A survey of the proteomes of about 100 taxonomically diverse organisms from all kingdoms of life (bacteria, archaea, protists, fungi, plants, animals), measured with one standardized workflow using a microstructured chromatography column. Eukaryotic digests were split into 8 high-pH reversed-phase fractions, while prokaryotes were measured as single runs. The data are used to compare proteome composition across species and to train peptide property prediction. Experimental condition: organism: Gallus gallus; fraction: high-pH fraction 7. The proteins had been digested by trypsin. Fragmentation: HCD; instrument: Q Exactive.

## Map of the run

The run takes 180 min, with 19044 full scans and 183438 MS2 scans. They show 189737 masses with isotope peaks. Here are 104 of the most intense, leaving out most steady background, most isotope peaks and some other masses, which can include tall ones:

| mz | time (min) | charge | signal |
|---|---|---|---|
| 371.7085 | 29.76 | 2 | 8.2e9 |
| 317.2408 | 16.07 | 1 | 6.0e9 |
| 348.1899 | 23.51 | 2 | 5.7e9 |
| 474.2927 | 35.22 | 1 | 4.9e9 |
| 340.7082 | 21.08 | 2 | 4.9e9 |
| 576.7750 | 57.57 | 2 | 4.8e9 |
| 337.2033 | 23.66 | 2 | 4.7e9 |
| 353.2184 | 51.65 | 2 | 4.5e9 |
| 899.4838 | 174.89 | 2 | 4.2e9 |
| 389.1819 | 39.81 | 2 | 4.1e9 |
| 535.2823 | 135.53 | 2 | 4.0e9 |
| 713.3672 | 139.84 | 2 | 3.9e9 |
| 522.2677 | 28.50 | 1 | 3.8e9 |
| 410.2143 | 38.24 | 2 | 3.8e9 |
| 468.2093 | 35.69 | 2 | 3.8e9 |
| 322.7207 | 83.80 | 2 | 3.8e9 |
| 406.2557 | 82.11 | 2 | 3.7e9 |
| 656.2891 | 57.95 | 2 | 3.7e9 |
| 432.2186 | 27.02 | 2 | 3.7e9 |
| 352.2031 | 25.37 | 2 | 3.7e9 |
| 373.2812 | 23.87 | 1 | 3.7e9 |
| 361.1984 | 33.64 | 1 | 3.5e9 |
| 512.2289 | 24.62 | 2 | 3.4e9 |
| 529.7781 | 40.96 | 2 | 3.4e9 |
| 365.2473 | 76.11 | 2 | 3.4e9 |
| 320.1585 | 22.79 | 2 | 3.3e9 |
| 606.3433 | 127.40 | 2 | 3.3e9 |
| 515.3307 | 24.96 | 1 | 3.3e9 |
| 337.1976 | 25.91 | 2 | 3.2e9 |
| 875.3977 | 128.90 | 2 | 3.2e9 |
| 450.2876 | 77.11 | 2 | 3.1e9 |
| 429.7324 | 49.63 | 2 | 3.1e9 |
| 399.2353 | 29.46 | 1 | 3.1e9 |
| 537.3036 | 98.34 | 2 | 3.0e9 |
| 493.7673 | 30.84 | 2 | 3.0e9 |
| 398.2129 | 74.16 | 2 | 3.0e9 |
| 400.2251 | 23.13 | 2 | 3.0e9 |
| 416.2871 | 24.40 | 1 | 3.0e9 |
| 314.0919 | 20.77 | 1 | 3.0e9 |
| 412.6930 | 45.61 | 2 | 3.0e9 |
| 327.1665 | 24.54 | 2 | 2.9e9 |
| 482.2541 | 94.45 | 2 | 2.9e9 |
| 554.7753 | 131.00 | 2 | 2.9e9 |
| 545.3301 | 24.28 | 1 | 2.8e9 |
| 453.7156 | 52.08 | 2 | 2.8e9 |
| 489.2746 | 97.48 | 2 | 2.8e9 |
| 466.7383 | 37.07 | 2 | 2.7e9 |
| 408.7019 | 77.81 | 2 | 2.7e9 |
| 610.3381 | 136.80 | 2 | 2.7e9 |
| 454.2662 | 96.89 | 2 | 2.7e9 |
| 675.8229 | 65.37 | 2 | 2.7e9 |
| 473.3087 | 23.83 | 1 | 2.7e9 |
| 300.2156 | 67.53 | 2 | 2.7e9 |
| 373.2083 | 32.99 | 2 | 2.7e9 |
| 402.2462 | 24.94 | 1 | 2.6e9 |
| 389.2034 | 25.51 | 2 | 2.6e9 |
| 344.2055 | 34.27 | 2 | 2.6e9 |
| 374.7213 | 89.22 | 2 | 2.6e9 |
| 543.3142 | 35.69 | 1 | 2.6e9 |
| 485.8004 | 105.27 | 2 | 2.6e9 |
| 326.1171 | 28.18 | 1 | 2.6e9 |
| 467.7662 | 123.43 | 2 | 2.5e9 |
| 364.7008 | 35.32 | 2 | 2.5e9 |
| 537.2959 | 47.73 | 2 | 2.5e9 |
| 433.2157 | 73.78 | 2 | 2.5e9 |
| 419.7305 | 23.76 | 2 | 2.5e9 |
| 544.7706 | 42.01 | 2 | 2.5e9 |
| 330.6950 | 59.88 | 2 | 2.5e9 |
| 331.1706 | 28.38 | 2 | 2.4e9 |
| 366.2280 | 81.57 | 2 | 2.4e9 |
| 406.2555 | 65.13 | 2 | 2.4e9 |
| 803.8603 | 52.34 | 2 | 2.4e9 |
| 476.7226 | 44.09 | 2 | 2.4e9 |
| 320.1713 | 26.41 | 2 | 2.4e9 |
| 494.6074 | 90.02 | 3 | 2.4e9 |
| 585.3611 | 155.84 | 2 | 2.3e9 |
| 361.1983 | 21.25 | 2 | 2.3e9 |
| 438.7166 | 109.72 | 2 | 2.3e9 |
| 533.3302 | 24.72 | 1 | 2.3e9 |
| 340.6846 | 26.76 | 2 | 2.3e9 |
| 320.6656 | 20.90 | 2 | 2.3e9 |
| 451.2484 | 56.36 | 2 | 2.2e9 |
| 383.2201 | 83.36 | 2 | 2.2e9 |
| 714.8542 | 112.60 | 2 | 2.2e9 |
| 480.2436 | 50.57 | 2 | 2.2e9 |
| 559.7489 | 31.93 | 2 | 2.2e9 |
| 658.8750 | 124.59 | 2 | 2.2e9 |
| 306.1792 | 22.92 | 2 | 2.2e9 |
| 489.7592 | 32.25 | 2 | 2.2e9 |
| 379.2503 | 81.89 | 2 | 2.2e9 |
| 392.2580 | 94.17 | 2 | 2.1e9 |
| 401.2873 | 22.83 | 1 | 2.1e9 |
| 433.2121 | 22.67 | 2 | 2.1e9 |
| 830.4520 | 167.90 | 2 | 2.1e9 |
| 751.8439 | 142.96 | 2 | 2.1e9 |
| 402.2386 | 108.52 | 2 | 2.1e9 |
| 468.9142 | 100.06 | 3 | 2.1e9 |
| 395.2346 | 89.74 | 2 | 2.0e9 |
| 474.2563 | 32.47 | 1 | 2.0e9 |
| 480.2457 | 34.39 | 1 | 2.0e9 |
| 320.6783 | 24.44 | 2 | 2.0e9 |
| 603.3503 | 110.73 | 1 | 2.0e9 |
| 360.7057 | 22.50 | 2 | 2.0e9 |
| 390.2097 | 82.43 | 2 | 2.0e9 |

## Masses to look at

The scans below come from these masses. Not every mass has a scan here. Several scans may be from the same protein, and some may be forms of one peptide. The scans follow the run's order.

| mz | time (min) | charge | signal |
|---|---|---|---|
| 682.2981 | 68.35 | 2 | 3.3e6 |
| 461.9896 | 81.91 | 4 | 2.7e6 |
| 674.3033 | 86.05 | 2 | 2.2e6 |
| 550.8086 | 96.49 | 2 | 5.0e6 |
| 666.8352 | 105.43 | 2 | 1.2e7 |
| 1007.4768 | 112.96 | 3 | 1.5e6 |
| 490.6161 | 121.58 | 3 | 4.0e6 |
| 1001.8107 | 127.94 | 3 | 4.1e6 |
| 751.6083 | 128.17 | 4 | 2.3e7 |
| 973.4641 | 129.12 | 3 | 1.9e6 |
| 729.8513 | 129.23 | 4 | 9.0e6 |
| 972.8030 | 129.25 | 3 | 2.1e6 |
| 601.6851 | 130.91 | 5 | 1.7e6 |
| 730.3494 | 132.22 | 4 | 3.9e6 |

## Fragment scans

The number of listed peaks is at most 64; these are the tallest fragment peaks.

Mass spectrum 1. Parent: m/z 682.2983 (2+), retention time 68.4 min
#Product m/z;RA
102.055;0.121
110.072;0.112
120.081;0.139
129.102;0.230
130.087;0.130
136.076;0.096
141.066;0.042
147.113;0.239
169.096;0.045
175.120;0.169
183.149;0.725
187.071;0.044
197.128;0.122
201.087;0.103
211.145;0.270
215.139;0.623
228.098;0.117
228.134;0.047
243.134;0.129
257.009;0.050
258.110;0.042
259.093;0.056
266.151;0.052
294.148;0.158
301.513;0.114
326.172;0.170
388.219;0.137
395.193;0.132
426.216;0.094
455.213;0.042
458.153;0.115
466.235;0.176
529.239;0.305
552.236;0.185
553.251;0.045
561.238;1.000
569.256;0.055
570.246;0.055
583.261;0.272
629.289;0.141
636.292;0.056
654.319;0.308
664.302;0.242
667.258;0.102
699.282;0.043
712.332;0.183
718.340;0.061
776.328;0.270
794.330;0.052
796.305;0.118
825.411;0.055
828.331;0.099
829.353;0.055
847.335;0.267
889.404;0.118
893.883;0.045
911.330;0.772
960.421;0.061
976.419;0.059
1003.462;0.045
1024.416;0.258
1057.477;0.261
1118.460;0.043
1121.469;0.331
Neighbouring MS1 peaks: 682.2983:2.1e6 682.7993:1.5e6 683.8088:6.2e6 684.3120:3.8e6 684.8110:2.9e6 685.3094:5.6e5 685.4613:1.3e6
Top candidate: ELPIDEDEEM[Oxidation]K
Posterior probability: 99%
Close rivals: -
Fragment assignments:
561.24 y9^2+
911.33 y7
215.14 a2
1121.47 y9
529.24 y9-CH4SO^2+
847.34 y7-CH4SO
1024.42 y8
147.11 y1
129.10 y1-H2O
552.24 y4
326.17 internal PID
294.15 y2
130.09 y1-NH3
243.13 b2
102.06 a1
796.31 y6
667.26 y5
960.42 y8-CH4SO
570.25 internal PIDED
699.28 internal PIDEDE
455.21 internal PIDE

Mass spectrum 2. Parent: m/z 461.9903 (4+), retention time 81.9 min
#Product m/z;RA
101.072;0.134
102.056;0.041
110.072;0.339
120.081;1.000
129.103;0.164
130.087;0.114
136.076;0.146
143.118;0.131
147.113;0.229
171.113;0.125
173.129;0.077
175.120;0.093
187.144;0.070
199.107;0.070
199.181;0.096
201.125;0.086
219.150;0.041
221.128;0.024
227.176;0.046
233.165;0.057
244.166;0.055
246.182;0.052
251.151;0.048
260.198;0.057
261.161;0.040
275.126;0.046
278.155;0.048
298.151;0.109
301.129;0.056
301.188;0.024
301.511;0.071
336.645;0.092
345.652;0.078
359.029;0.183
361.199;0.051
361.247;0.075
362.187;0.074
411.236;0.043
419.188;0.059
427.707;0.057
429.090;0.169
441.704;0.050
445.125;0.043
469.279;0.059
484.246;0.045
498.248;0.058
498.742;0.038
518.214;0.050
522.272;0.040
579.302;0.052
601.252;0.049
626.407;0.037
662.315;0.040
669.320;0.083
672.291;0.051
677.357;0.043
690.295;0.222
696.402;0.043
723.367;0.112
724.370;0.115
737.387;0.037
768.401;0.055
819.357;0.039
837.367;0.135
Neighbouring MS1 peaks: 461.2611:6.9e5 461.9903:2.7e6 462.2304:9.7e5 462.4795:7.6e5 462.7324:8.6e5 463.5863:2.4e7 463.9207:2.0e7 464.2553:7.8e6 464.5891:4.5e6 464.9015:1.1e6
Top candidate: LNEHNHHLINDFTIK
Posterior probability: 95%
Close rivals: -
Fragment assignments:
120.08 Imm-F
110.07 Imm-H
147.11 y1
129.10 y1-H2O
130.09 y1-NH3
669.32 b11^2+
361.25 y3
498.25 b8^2+
260.20 y2
518.21 internal EHNH
441.70 b7^2+
102.06 Imm-E
737.39 y6

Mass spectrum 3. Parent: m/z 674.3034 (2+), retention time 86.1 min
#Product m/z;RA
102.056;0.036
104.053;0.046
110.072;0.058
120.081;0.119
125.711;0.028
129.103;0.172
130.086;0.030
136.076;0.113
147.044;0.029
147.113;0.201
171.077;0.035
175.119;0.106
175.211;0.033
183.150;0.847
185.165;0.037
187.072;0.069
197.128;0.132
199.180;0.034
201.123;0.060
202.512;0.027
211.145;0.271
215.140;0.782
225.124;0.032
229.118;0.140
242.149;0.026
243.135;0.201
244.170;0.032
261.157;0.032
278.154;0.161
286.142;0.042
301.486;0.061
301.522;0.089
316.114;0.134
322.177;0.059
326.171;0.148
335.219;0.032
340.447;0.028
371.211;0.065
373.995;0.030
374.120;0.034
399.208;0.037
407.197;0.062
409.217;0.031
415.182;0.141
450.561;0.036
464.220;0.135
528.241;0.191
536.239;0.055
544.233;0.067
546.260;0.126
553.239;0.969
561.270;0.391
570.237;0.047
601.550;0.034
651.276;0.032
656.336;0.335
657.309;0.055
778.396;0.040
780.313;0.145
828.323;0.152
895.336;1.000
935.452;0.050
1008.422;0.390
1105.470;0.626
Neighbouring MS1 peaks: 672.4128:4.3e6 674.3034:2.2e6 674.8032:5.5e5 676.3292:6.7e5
Compared with scan 1, the neutral mass is about 15.99 Da lighter. Shared peaks include scan 1's b2 and y1. Shifted by that mass: that scan's y2 to 278.15, y4 to 536.24, y6 to 780.31, y7 to 895.34, y8 to 1008.42.
Top candidate: ELPIDEDEEMK
Posterior probability: 99%
Close rivals: -
Fragment assignments:
895.34 y7
553.24 y9^2+
183.15 internal LP-CO
215.14 a2
1105.47 y9
1008.42 y8
211.15 internal LP
147.11 y1
243.14 b2
129.10 y1-H2O
278.15 y2
326.17 internal PID
780.31 y6
229.12 internal ID
544.23 y9-H2O^2+
407.20 y3
201.12 internal ID-CO
322.18 b3-H2O
536.24 y4
104.05 Imm-M
102.06 a1
374.12 internal EDE
225.12 b2-H2O
130.09 y1-NH3

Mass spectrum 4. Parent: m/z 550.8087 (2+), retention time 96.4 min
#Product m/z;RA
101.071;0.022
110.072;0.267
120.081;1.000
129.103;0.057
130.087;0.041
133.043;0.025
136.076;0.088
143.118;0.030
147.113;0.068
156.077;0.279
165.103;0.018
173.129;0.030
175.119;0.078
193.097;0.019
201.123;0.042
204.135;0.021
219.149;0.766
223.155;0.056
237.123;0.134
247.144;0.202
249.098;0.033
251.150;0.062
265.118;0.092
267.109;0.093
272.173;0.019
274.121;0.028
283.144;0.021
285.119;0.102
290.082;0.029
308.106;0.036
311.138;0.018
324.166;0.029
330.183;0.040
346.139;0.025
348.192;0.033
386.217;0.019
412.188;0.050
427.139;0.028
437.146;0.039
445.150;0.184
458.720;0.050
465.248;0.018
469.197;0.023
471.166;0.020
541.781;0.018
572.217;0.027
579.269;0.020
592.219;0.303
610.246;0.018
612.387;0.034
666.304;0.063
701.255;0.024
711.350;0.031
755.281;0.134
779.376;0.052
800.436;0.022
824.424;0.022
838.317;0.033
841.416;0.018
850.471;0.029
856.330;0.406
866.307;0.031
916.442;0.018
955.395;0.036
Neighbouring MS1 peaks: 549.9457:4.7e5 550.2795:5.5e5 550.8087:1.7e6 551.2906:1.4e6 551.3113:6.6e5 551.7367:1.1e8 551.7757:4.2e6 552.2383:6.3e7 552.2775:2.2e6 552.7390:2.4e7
Top candidate: unassigned

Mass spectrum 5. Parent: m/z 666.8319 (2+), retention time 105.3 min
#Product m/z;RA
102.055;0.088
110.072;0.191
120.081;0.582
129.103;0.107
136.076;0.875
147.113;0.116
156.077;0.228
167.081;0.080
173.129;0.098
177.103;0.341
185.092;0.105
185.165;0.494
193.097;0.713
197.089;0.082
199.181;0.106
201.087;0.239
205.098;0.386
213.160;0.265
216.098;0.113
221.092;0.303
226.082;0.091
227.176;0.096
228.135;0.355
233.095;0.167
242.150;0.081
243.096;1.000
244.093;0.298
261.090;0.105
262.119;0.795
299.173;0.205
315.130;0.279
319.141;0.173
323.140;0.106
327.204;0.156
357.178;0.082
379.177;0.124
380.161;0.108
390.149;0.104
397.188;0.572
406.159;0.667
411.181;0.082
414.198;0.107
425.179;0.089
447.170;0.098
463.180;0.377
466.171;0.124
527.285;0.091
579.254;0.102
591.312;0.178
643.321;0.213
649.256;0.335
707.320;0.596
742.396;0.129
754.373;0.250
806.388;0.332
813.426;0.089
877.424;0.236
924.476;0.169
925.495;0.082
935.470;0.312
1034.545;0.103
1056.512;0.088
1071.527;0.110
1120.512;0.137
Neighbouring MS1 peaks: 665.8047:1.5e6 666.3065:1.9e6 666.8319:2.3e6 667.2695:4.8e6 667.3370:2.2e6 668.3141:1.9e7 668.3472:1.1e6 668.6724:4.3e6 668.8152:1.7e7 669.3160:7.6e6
Top candidate: VLNEAVGALM[Oxidation]YH
Posterior probability: 99%
Close rivals: -
Fragment assignments:
136.08 Imm-Y
707.32 y6
185.17 a2
228.14 internal AVG
806.39 y7
315.13 internal NEA
213.16 b2
877.42 y8
156.08 y1
643.32 y6-CH4SO
299.17 internal AVGA
110.07 Imm-H
319.14 y2
327.20 b3
1120.51 y10
466.17 y3
414.20 internal NEAV
527.29 b5
813.43 y8-CH4SO
1056.51 y10-CH4SO
102.06 Imm-E
357.18 internal LNE
242.15 internal GAL

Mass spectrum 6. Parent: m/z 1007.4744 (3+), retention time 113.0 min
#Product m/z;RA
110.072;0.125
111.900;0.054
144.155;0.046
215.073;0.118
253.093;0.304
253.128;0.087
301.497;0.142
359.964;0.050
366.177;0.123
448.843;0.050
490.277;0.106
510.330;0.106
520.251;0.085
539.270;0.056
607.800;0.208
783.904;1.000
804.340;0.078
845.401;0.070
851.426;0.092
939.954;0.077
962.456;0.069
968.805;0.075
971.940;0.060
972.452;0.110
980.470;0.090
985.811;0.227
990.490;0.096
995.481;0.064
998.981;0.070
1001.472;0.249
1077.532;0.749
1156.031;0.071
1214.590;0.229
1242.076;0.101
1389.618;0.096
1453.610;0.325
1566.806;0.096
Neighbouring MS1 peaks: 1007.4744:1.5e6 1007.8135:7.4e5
Top candidate: DHLTAATHWASM[Oxidation]DPGVVHPELNGAAYSR at M+1
Posterior probability: 90%
Close rivals: -
Fragment assignments:
783.90 y15^2+
1077.53 y10
1453.61 b13
253.09 b2
1001.47 precursor-NH3^3+
1214.59 y11
985.81 precursor-CH4SO^3+
607.80 y11^2+
110.07 Imm-H
366.18 b3
490.28 internal PGVVH
1389.62 b13-CH4SO
1566.81 y15
851.43 y8
980.47 y9
520.25 b5-H2O
804.34 b15^2+
968.81 y27^3+
962.46 y9-H2O
971.94 b18^2+
539.27 y10^2+

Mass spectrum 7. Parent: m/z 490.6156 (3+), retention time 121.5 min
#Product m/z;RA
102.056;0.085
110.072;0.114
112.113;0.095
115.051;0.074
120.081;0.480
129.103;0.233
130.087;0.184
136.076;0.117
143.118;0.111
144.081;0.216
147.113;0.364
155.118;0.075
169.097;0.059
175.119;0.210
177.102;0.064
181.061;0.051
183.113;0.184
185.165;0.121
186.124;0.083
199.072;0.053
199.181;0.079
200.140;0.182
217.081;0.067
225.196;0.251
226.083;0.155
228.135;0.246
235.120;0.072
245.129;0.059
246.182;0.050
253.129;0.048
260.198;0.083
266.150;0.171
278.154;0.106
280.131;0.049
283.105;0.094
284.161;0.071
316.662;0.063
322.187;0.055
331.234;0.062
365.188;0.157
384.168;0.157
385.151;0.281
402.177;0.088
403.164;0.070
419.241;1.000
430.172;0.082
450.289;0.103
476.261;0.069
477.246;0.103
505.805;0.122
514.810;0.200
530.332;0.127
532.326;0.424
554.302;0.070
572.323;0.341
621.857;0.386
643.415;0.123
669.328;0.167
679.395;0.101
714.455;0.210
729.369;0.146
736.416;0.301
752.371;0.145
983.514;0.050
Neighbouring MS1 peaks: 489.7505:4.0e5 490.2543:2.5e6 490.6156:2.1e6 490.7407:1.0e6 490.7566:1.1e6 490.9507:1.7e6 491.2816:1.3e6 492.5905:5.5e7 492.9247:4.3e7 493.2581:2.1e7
Top candidate: GGLVDEK[Carbamidomethyl]ALAQALK
Posterior probability: 90%
Close rivals: -
Fragment assignments:
621.86 y11^2+
147.11 y1
572.32 y10^2+
228.14 b3
129.10 y1-H2O
714.46 y7
514.81 y9^2+
130.09 y1-NH3
200.14 a3
530.33 y5
643.42 y6
505.81 y9-H2O^2+
450.29 y8^2+
102.06 Imm-E
260.20 y2
115.05 b2
331.23 y3

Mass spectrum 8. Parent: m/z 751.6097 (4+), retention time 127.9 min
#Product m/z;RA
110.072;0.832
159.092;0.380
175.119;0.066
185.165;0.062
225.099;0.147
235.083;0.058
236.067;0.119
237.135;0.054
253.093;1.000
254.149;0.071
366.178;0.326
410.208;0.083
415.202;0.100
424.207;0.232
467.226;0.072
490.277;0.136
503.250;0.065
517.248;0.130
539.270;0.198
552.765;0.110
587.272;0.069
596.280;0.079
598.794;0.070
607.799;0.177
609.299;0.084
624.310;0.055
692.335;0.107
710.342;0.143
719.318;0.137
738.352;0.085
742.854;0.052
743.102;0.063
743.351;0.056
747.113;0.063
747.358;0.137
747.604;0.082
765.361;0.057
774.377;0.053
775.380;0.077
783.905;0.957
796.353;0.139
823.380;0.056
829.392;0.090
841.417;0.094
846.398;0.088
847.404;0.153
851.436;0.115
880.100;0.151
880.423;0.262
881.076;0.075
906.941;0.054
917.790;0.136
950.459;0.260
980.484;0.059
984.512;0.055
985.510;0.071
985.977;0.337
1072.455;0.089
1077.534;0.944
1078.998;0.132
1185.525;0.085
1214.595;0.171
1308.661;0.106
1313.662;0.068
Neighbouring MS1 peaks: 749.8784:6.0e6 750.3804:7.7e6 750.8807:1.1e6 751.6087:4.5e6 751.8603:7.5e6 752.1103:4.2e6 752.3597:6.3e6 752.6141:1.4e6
Top candidate: DHLTAATHWASMDPGVVHPELNGAAYSR
Posterior probability: 99%
Close rivals: -
Fragment assignments:
253.09 b2
783.91 y15^2+
1077.53 y10
110.07 Imm-H
159.09 Imm-W
985.98 y19^2+
366.18 b3
950.46 y18^2+
424.21 b8^2+
539.27 y10^2+
607.80 y11^2+
1214.60 y11
847.40 b8
880.10 y25^3+
225.10 a2
710.34 b7
796.35 b15^2+
719.32 b13^2+
747.36 precursor-NH3^4+
917.79 y26^3+
490.28 internal PGVVH
517.25 b9^2+
851.44 y8
552.77 b10^2+
692.34 b7-H2O
415.20 b8-H2O^2+
841.42 y16^2+
829.39 b8-H2O
846.40 y24^3+
738.35 y7
609.30 b6
747.60 precursor-NH3^4+ isotope
596.28 b11^2+
467.23 b4
254.15 internal PGV
598.79 y11-H2O^2+
587.27 b11-H2O^2+
1313.66 y12
175.12 y1
747.11 precursor-H2O^4+
980.48 y9
235.08 b2-H2O
765.36 y21^3+
624.31 y6
906.94 y17^2+
237.14 internal VH

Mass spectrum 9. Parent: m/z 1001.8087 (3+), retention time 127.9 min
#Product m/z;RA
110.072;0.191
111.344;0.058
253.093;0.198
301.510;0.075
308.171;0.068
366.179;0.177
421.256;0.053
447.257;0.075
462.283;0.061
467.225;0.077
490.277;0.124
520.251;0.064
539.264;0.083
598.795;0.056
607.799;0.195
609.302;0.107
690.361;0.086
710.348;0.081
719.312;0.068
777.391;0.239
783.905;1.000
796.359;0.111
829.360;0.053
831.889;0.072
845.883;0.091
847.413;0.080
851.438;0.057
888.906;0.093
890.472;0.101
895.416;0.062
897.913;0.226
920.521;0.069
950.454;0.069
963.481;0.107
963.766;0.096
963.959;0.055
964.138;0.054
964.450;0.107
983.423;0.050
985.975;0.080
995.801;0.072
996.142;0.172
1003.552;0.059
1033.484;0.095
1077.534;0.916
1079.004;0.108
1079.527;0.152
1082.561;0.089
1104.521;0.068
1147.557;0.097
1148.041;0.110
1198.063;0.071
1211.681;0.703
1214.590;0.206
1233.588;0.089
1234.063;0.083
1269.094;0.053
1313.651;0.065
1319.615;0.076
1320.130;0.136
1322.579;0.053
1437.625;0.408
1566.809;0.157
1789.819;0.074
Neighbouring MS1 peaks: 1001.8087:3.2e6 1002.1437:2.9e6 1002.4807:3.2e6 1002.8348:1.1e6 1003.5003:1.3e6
The same neutral mass as scan 8, at another charge and at about the same time. Recurring here: scan 8's y10, y10^2+, y11, y11^2+, y12, y15^2+, y18^2+ and y19^2+.
Top candidate: DHLTAATHWASMDPGVVHPELNGAAYSR
Posterior probability: 99%
Close rivals: -
Fragment assignments:
783.91 y15^2+
1077.53 y10
1437.63 b13
1214.59 y11
253.09 b2
607.80 y11^2+
110.07 Imm-H
366.18 b3
996.14 precursor-NH3^3+
1566.81 y15
490.28 internal PGVVH
796.36 b15^2+
1079.00 y20^2+
609.30 b6
1147.56 y21^2+
1033.48 b9
845.88 b16^2+
1233.59 y23^2+
539.26 y10^2+
710.35 b7
847.41 b8
985.98 y19^2+
467.23 b4
1319.62 y25^2+
1789.82 b17
995.80 precursor-H2O^3+
1198.06 y22^2+
950.45 y18^2+
719.31 b13^2+
1104.52 b10
1313.65 y12
520.25 b5-H2O
895.42 b17^2+
851.44 y8
598.80 y11-H2O^2+
963.96 b18^2+
1269.09 y24^2+
1322.58 b12

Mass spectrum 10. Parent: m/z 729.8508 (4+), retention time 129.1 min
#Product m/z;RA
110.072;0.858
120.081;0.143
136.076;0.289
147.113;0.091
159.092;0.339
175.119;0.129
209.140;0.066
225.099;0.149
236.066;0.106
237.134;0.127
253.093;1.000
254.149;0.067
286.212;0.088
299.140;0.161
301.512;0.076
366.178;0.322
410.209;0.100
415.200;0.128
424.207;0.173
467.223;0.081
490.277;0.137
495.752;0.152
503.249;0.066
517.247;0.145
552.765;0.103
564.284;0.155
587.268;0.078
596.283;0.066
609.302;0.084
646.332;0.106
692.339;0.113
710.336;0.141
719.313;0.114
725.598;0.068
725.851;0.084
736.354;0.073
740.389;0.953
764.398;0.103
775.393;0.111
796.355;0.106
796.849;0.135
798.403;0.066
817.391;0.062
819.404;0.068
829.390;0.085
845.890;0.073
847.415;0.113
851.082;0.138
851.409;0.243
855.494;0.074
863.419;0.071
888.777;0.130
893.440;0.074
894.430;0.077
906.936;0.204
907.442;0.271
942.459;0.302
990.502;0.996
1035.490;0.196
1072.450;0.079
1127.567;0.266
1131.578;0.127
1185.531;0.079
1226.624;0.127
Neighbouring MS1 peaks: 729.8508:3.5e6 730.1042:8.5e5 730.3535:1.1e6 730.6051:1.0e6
Top candidate: DHLTAATHWASMDPGVVHPELNGAAYR
Posterior probability: 99%
Close rivals: -
Fragment assignments:
253.09 b2
990.50 y9
740.39 y14^2+
110.07 Imm-H
159.09 Imm-W
366.18 b3
942.46 y18^2+
136.08 Imm-Y
907.44 y17^2+ isotope
1127.57 y10
851.41 y24^3+ isotope
906.94 y17^2+
1035.49 y19^2+
424.21 b8^2+
564.28 y10^2+
495.75 y9^2+
225.10 a2
517.25 b9^2+
710.34 b7
851.08 y24^3+
490.28 internal PGVVH
796.85 b15^2+ isotope
888.78 y25^3+
175.12 y1
415.20 b8-H2O^2+
237.13 internal VH
1226.62 y11
719.31 b13^2+
847.42 b8
692.34 b7-H2O
796.36 b15^2+
552.77 b10^2+
764.40 y7
829.39 b8-H2O
725.85 precursor-NH3^4+ isotope
609.30 b6
467.22 b4
587.27 b11-H2O^2+
893.44 y8
845.89 b16^2+
736.35 y20^3+
863.42 y16^2+
725.60 precursor-NH3^4+
254.15 internal PGV
596.28 b11^2+
209.14 internal VH-CO
817.39 y23^3+

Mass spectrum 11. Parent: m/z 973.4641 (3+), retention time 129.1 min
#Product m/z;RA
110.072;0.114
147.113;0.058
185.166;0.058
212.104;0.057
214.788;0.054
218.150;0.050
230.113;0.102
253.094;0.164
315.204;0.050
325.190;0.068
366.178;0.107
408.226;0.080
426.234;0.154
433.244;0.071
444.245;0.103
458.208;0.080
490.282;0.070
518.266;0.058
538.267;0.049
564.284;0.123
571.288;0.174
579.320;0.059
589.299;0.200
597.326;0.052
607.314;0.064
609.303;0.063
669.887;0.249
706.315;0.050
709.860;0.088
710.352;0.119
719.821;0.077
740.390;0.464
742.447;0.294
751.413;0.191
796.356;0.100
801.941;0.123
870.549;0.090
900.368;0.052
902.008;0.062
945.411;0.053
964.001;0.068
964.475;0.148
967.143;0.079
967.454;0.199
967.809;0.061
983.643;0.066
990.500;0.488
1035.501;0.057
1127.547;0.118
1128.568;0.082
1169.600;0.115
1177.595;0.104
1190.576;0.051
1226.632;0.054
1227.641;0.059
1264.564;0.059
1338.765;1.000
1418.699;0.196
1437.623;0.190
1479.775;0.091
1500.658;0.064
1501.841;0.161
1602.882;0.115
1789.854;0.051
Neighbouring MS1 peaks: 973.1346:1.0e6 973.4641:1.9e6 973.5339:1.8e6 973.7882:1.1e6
Top candidate: DHLTAATHWASMDPGVVHPELNGAAYR at M+2
Posterior probability: 90%
Close rivals: -
Fragment assignments:
990.50 y9
740.39 y14^2+
1437.62 b13
253.09 b2
564.28 y10^2+
710.35 b7
1127.55 y10
110.07 Imm-H
366.18 b3
796.36 b15^2+
1479.78 y14
967.14 precursor-NH3^3+
490.28 internal PGVVH
609.30 b6
1227.64 y11 isotope
1035.50 y19^2+
1226.63 y11
1190.58 b22^2+
1789.85 b17
538.27 b5

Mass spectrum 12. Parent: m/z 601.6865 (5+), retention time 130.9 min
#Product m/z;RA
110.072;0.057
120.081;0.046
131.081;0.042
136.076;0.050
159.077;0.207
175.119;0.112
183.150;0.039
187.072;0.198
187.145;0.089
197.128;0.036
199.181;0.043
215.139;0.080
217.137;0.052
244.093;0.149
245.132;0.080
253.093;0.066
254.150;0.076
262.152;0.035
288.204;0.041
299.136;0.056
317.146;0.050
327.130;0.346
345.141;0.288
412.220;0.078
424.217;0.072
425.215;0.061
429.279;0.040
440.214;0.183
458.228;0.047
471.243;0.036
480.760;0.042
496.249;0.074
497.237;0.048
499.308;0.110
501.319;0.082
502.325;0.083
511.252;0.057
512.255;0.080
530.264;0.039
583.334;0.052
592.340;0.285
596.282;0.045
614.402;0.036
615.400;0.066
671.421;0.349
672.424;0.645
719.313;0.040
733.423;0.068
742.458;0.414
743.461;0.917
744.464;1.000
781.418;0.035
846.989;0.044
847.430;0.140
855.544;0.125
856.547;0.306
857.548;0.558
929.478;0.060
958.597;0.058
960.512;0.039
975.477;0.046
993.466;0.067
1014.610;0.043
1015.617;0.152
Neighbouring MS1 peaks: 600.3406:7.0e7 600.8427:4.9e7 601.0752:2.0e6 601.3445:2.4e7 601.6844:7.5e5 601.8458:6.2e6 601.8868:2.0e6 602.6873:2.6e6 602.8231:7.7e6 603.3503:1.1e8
Top candidate: DHLTAATHWASMDPGVVHPELN[Deamidated]GAAYSR
Posterior probability: 35%
Close rivals: anything else (65%)
Fragment assignments:
175.12 y1
496.25 y4
253.09 b2
425.22 y3
110.07 Imm-H
136.08 Imm-Y
596.28 b11^2+
719.31 b13^2+
262.15 y2

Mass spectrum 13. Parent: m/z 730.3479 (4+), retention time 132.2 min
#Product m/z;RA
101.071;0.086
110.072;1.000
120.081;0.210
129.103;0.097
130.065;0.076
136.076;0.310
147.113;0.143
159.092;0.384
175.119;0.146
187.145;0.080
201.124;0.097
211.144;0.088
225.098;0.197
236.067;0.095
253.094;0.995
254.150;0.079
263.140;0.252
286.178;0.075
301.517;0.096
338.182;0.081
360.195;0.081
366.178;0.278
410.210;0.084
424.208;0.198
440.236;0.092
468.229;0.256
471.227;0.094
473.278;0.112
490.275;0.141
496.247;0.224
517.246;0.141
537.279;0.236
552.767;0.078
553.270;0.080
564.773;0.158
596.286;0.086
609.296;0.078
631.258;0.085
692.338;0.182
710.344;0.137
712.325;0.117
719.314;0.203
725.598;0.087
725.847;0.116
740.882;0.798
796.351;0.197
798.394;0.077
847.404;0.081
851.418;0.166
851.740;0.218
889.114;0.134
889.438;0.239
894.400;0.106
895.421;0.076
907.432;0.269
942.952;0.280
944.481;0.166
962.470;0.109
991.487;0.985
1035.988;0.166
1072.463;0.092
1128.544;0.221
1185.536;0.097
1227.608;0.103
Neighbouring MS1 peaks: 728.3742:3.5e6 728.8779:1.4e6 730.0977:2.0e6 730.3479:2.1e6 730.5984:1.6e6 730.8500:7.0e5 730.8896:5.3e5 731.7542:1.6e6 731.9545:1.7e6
Top candidate: DHLTAATHWASMDPGVVHPELN[Deamidated]GAAYR at M+1
Posterior probability: 90%
Close rivals: -
Fragment assignments:
110.07 Imm-H
253.09 b2
991.49 y9
740.88 y14^2+
159.09 Imm-W
136.08 Imm-Y
942.95 y18^2+
366.18 b3
907.43 y17^2+
537.28 y5
496.25 y9^2+
1128.54 y10
719.31 b13^2+
424.21 b8^2+
225.10 a2
796.35 b15^2+
692.34 b7-H2O
1035.99 y19^2+
564.77 y10^2+
175.12 y1
490.28 internal PGVVH
517.25 b9^2+
710.34 b7
725.85 precursor-NH3^4+
1227.61 y11
725.60 precursor-H2O^4+
596.29 b11^2+
338.18 y2
847.40 b8
553.27 b10^2+ isotope
254.15 internal PGV
552.77 b10^2+
609.30 b6
798.39 y15^2+
895.42 b17^2+
286.18 internal LTA

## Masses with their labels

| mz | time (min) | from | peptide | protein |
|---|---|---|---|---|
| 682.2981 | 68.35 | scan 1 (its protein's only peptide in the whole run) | ELPIDEDEEM[Oxidation]K | DSE (rests on one peptide) |
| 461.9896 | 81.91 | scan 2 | LNEHNHHLINDFTIK | CTBP1 |
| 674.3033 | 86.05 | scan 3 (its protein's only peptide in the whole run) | ELPIDEDEEMK | DSE (rests on one peptide) |
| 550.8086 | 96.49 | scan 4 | unlabelled | - |
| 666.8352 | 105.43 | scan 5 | VLNEAVGALM[Oxidation]YH | CTBP1 |
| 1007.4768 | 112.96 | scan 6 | DHLTAATHWASM[Oxidation]DPGVVHPELNGAAYSR at M+1 | CTBP1 |
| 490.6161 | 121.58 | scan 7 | GGLVDEK[Carbamidomethyl]ALAQALK | CTBP1 (or a close relative) |
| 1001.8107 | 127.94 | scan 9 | DHLTAATHWASMDPGVVHPELNGAAYSR | CTBP1 |
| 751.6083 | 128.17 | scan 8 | DHLTAATHWASMDPGVVHPELNGAAYSR | CTBP1 |
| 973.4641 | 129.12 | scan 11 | DHLTAATHWASMDPGVVHPELNGAAYR at M+2 | a variant or close relative of CTBP1 |
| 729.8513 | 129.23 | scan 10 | DHLTAATHWASMDPGVVHPELNGAAYR | a variant or close relative of CTBP1 |
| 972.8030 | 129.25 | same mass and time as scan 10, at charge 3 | DHLTAATHWASMDPGVVHPELNGAAYR | a variant or close relative of CTBP1 |
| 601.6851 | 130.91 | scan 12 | DHLTAATHWASMDPGVVHPELN[Deamidated]GAAYSR (only a guess) | CTBP1, if the peptide is right |
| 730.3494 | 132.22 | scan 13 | DHLTAATHWASMDPGVVHPELN[Deamidated]GAAYR at M+1 | a variant or close relative of CTBP1 |

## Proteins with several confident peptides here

- Scans 2, 5, 6, 7, 8, 9, 10, 11 and 13: 5 peptides of C-terminal binding protein 1 (CTBP1, A0A8V0YVU5) or of its close relatives. Scan 12 may belong here too.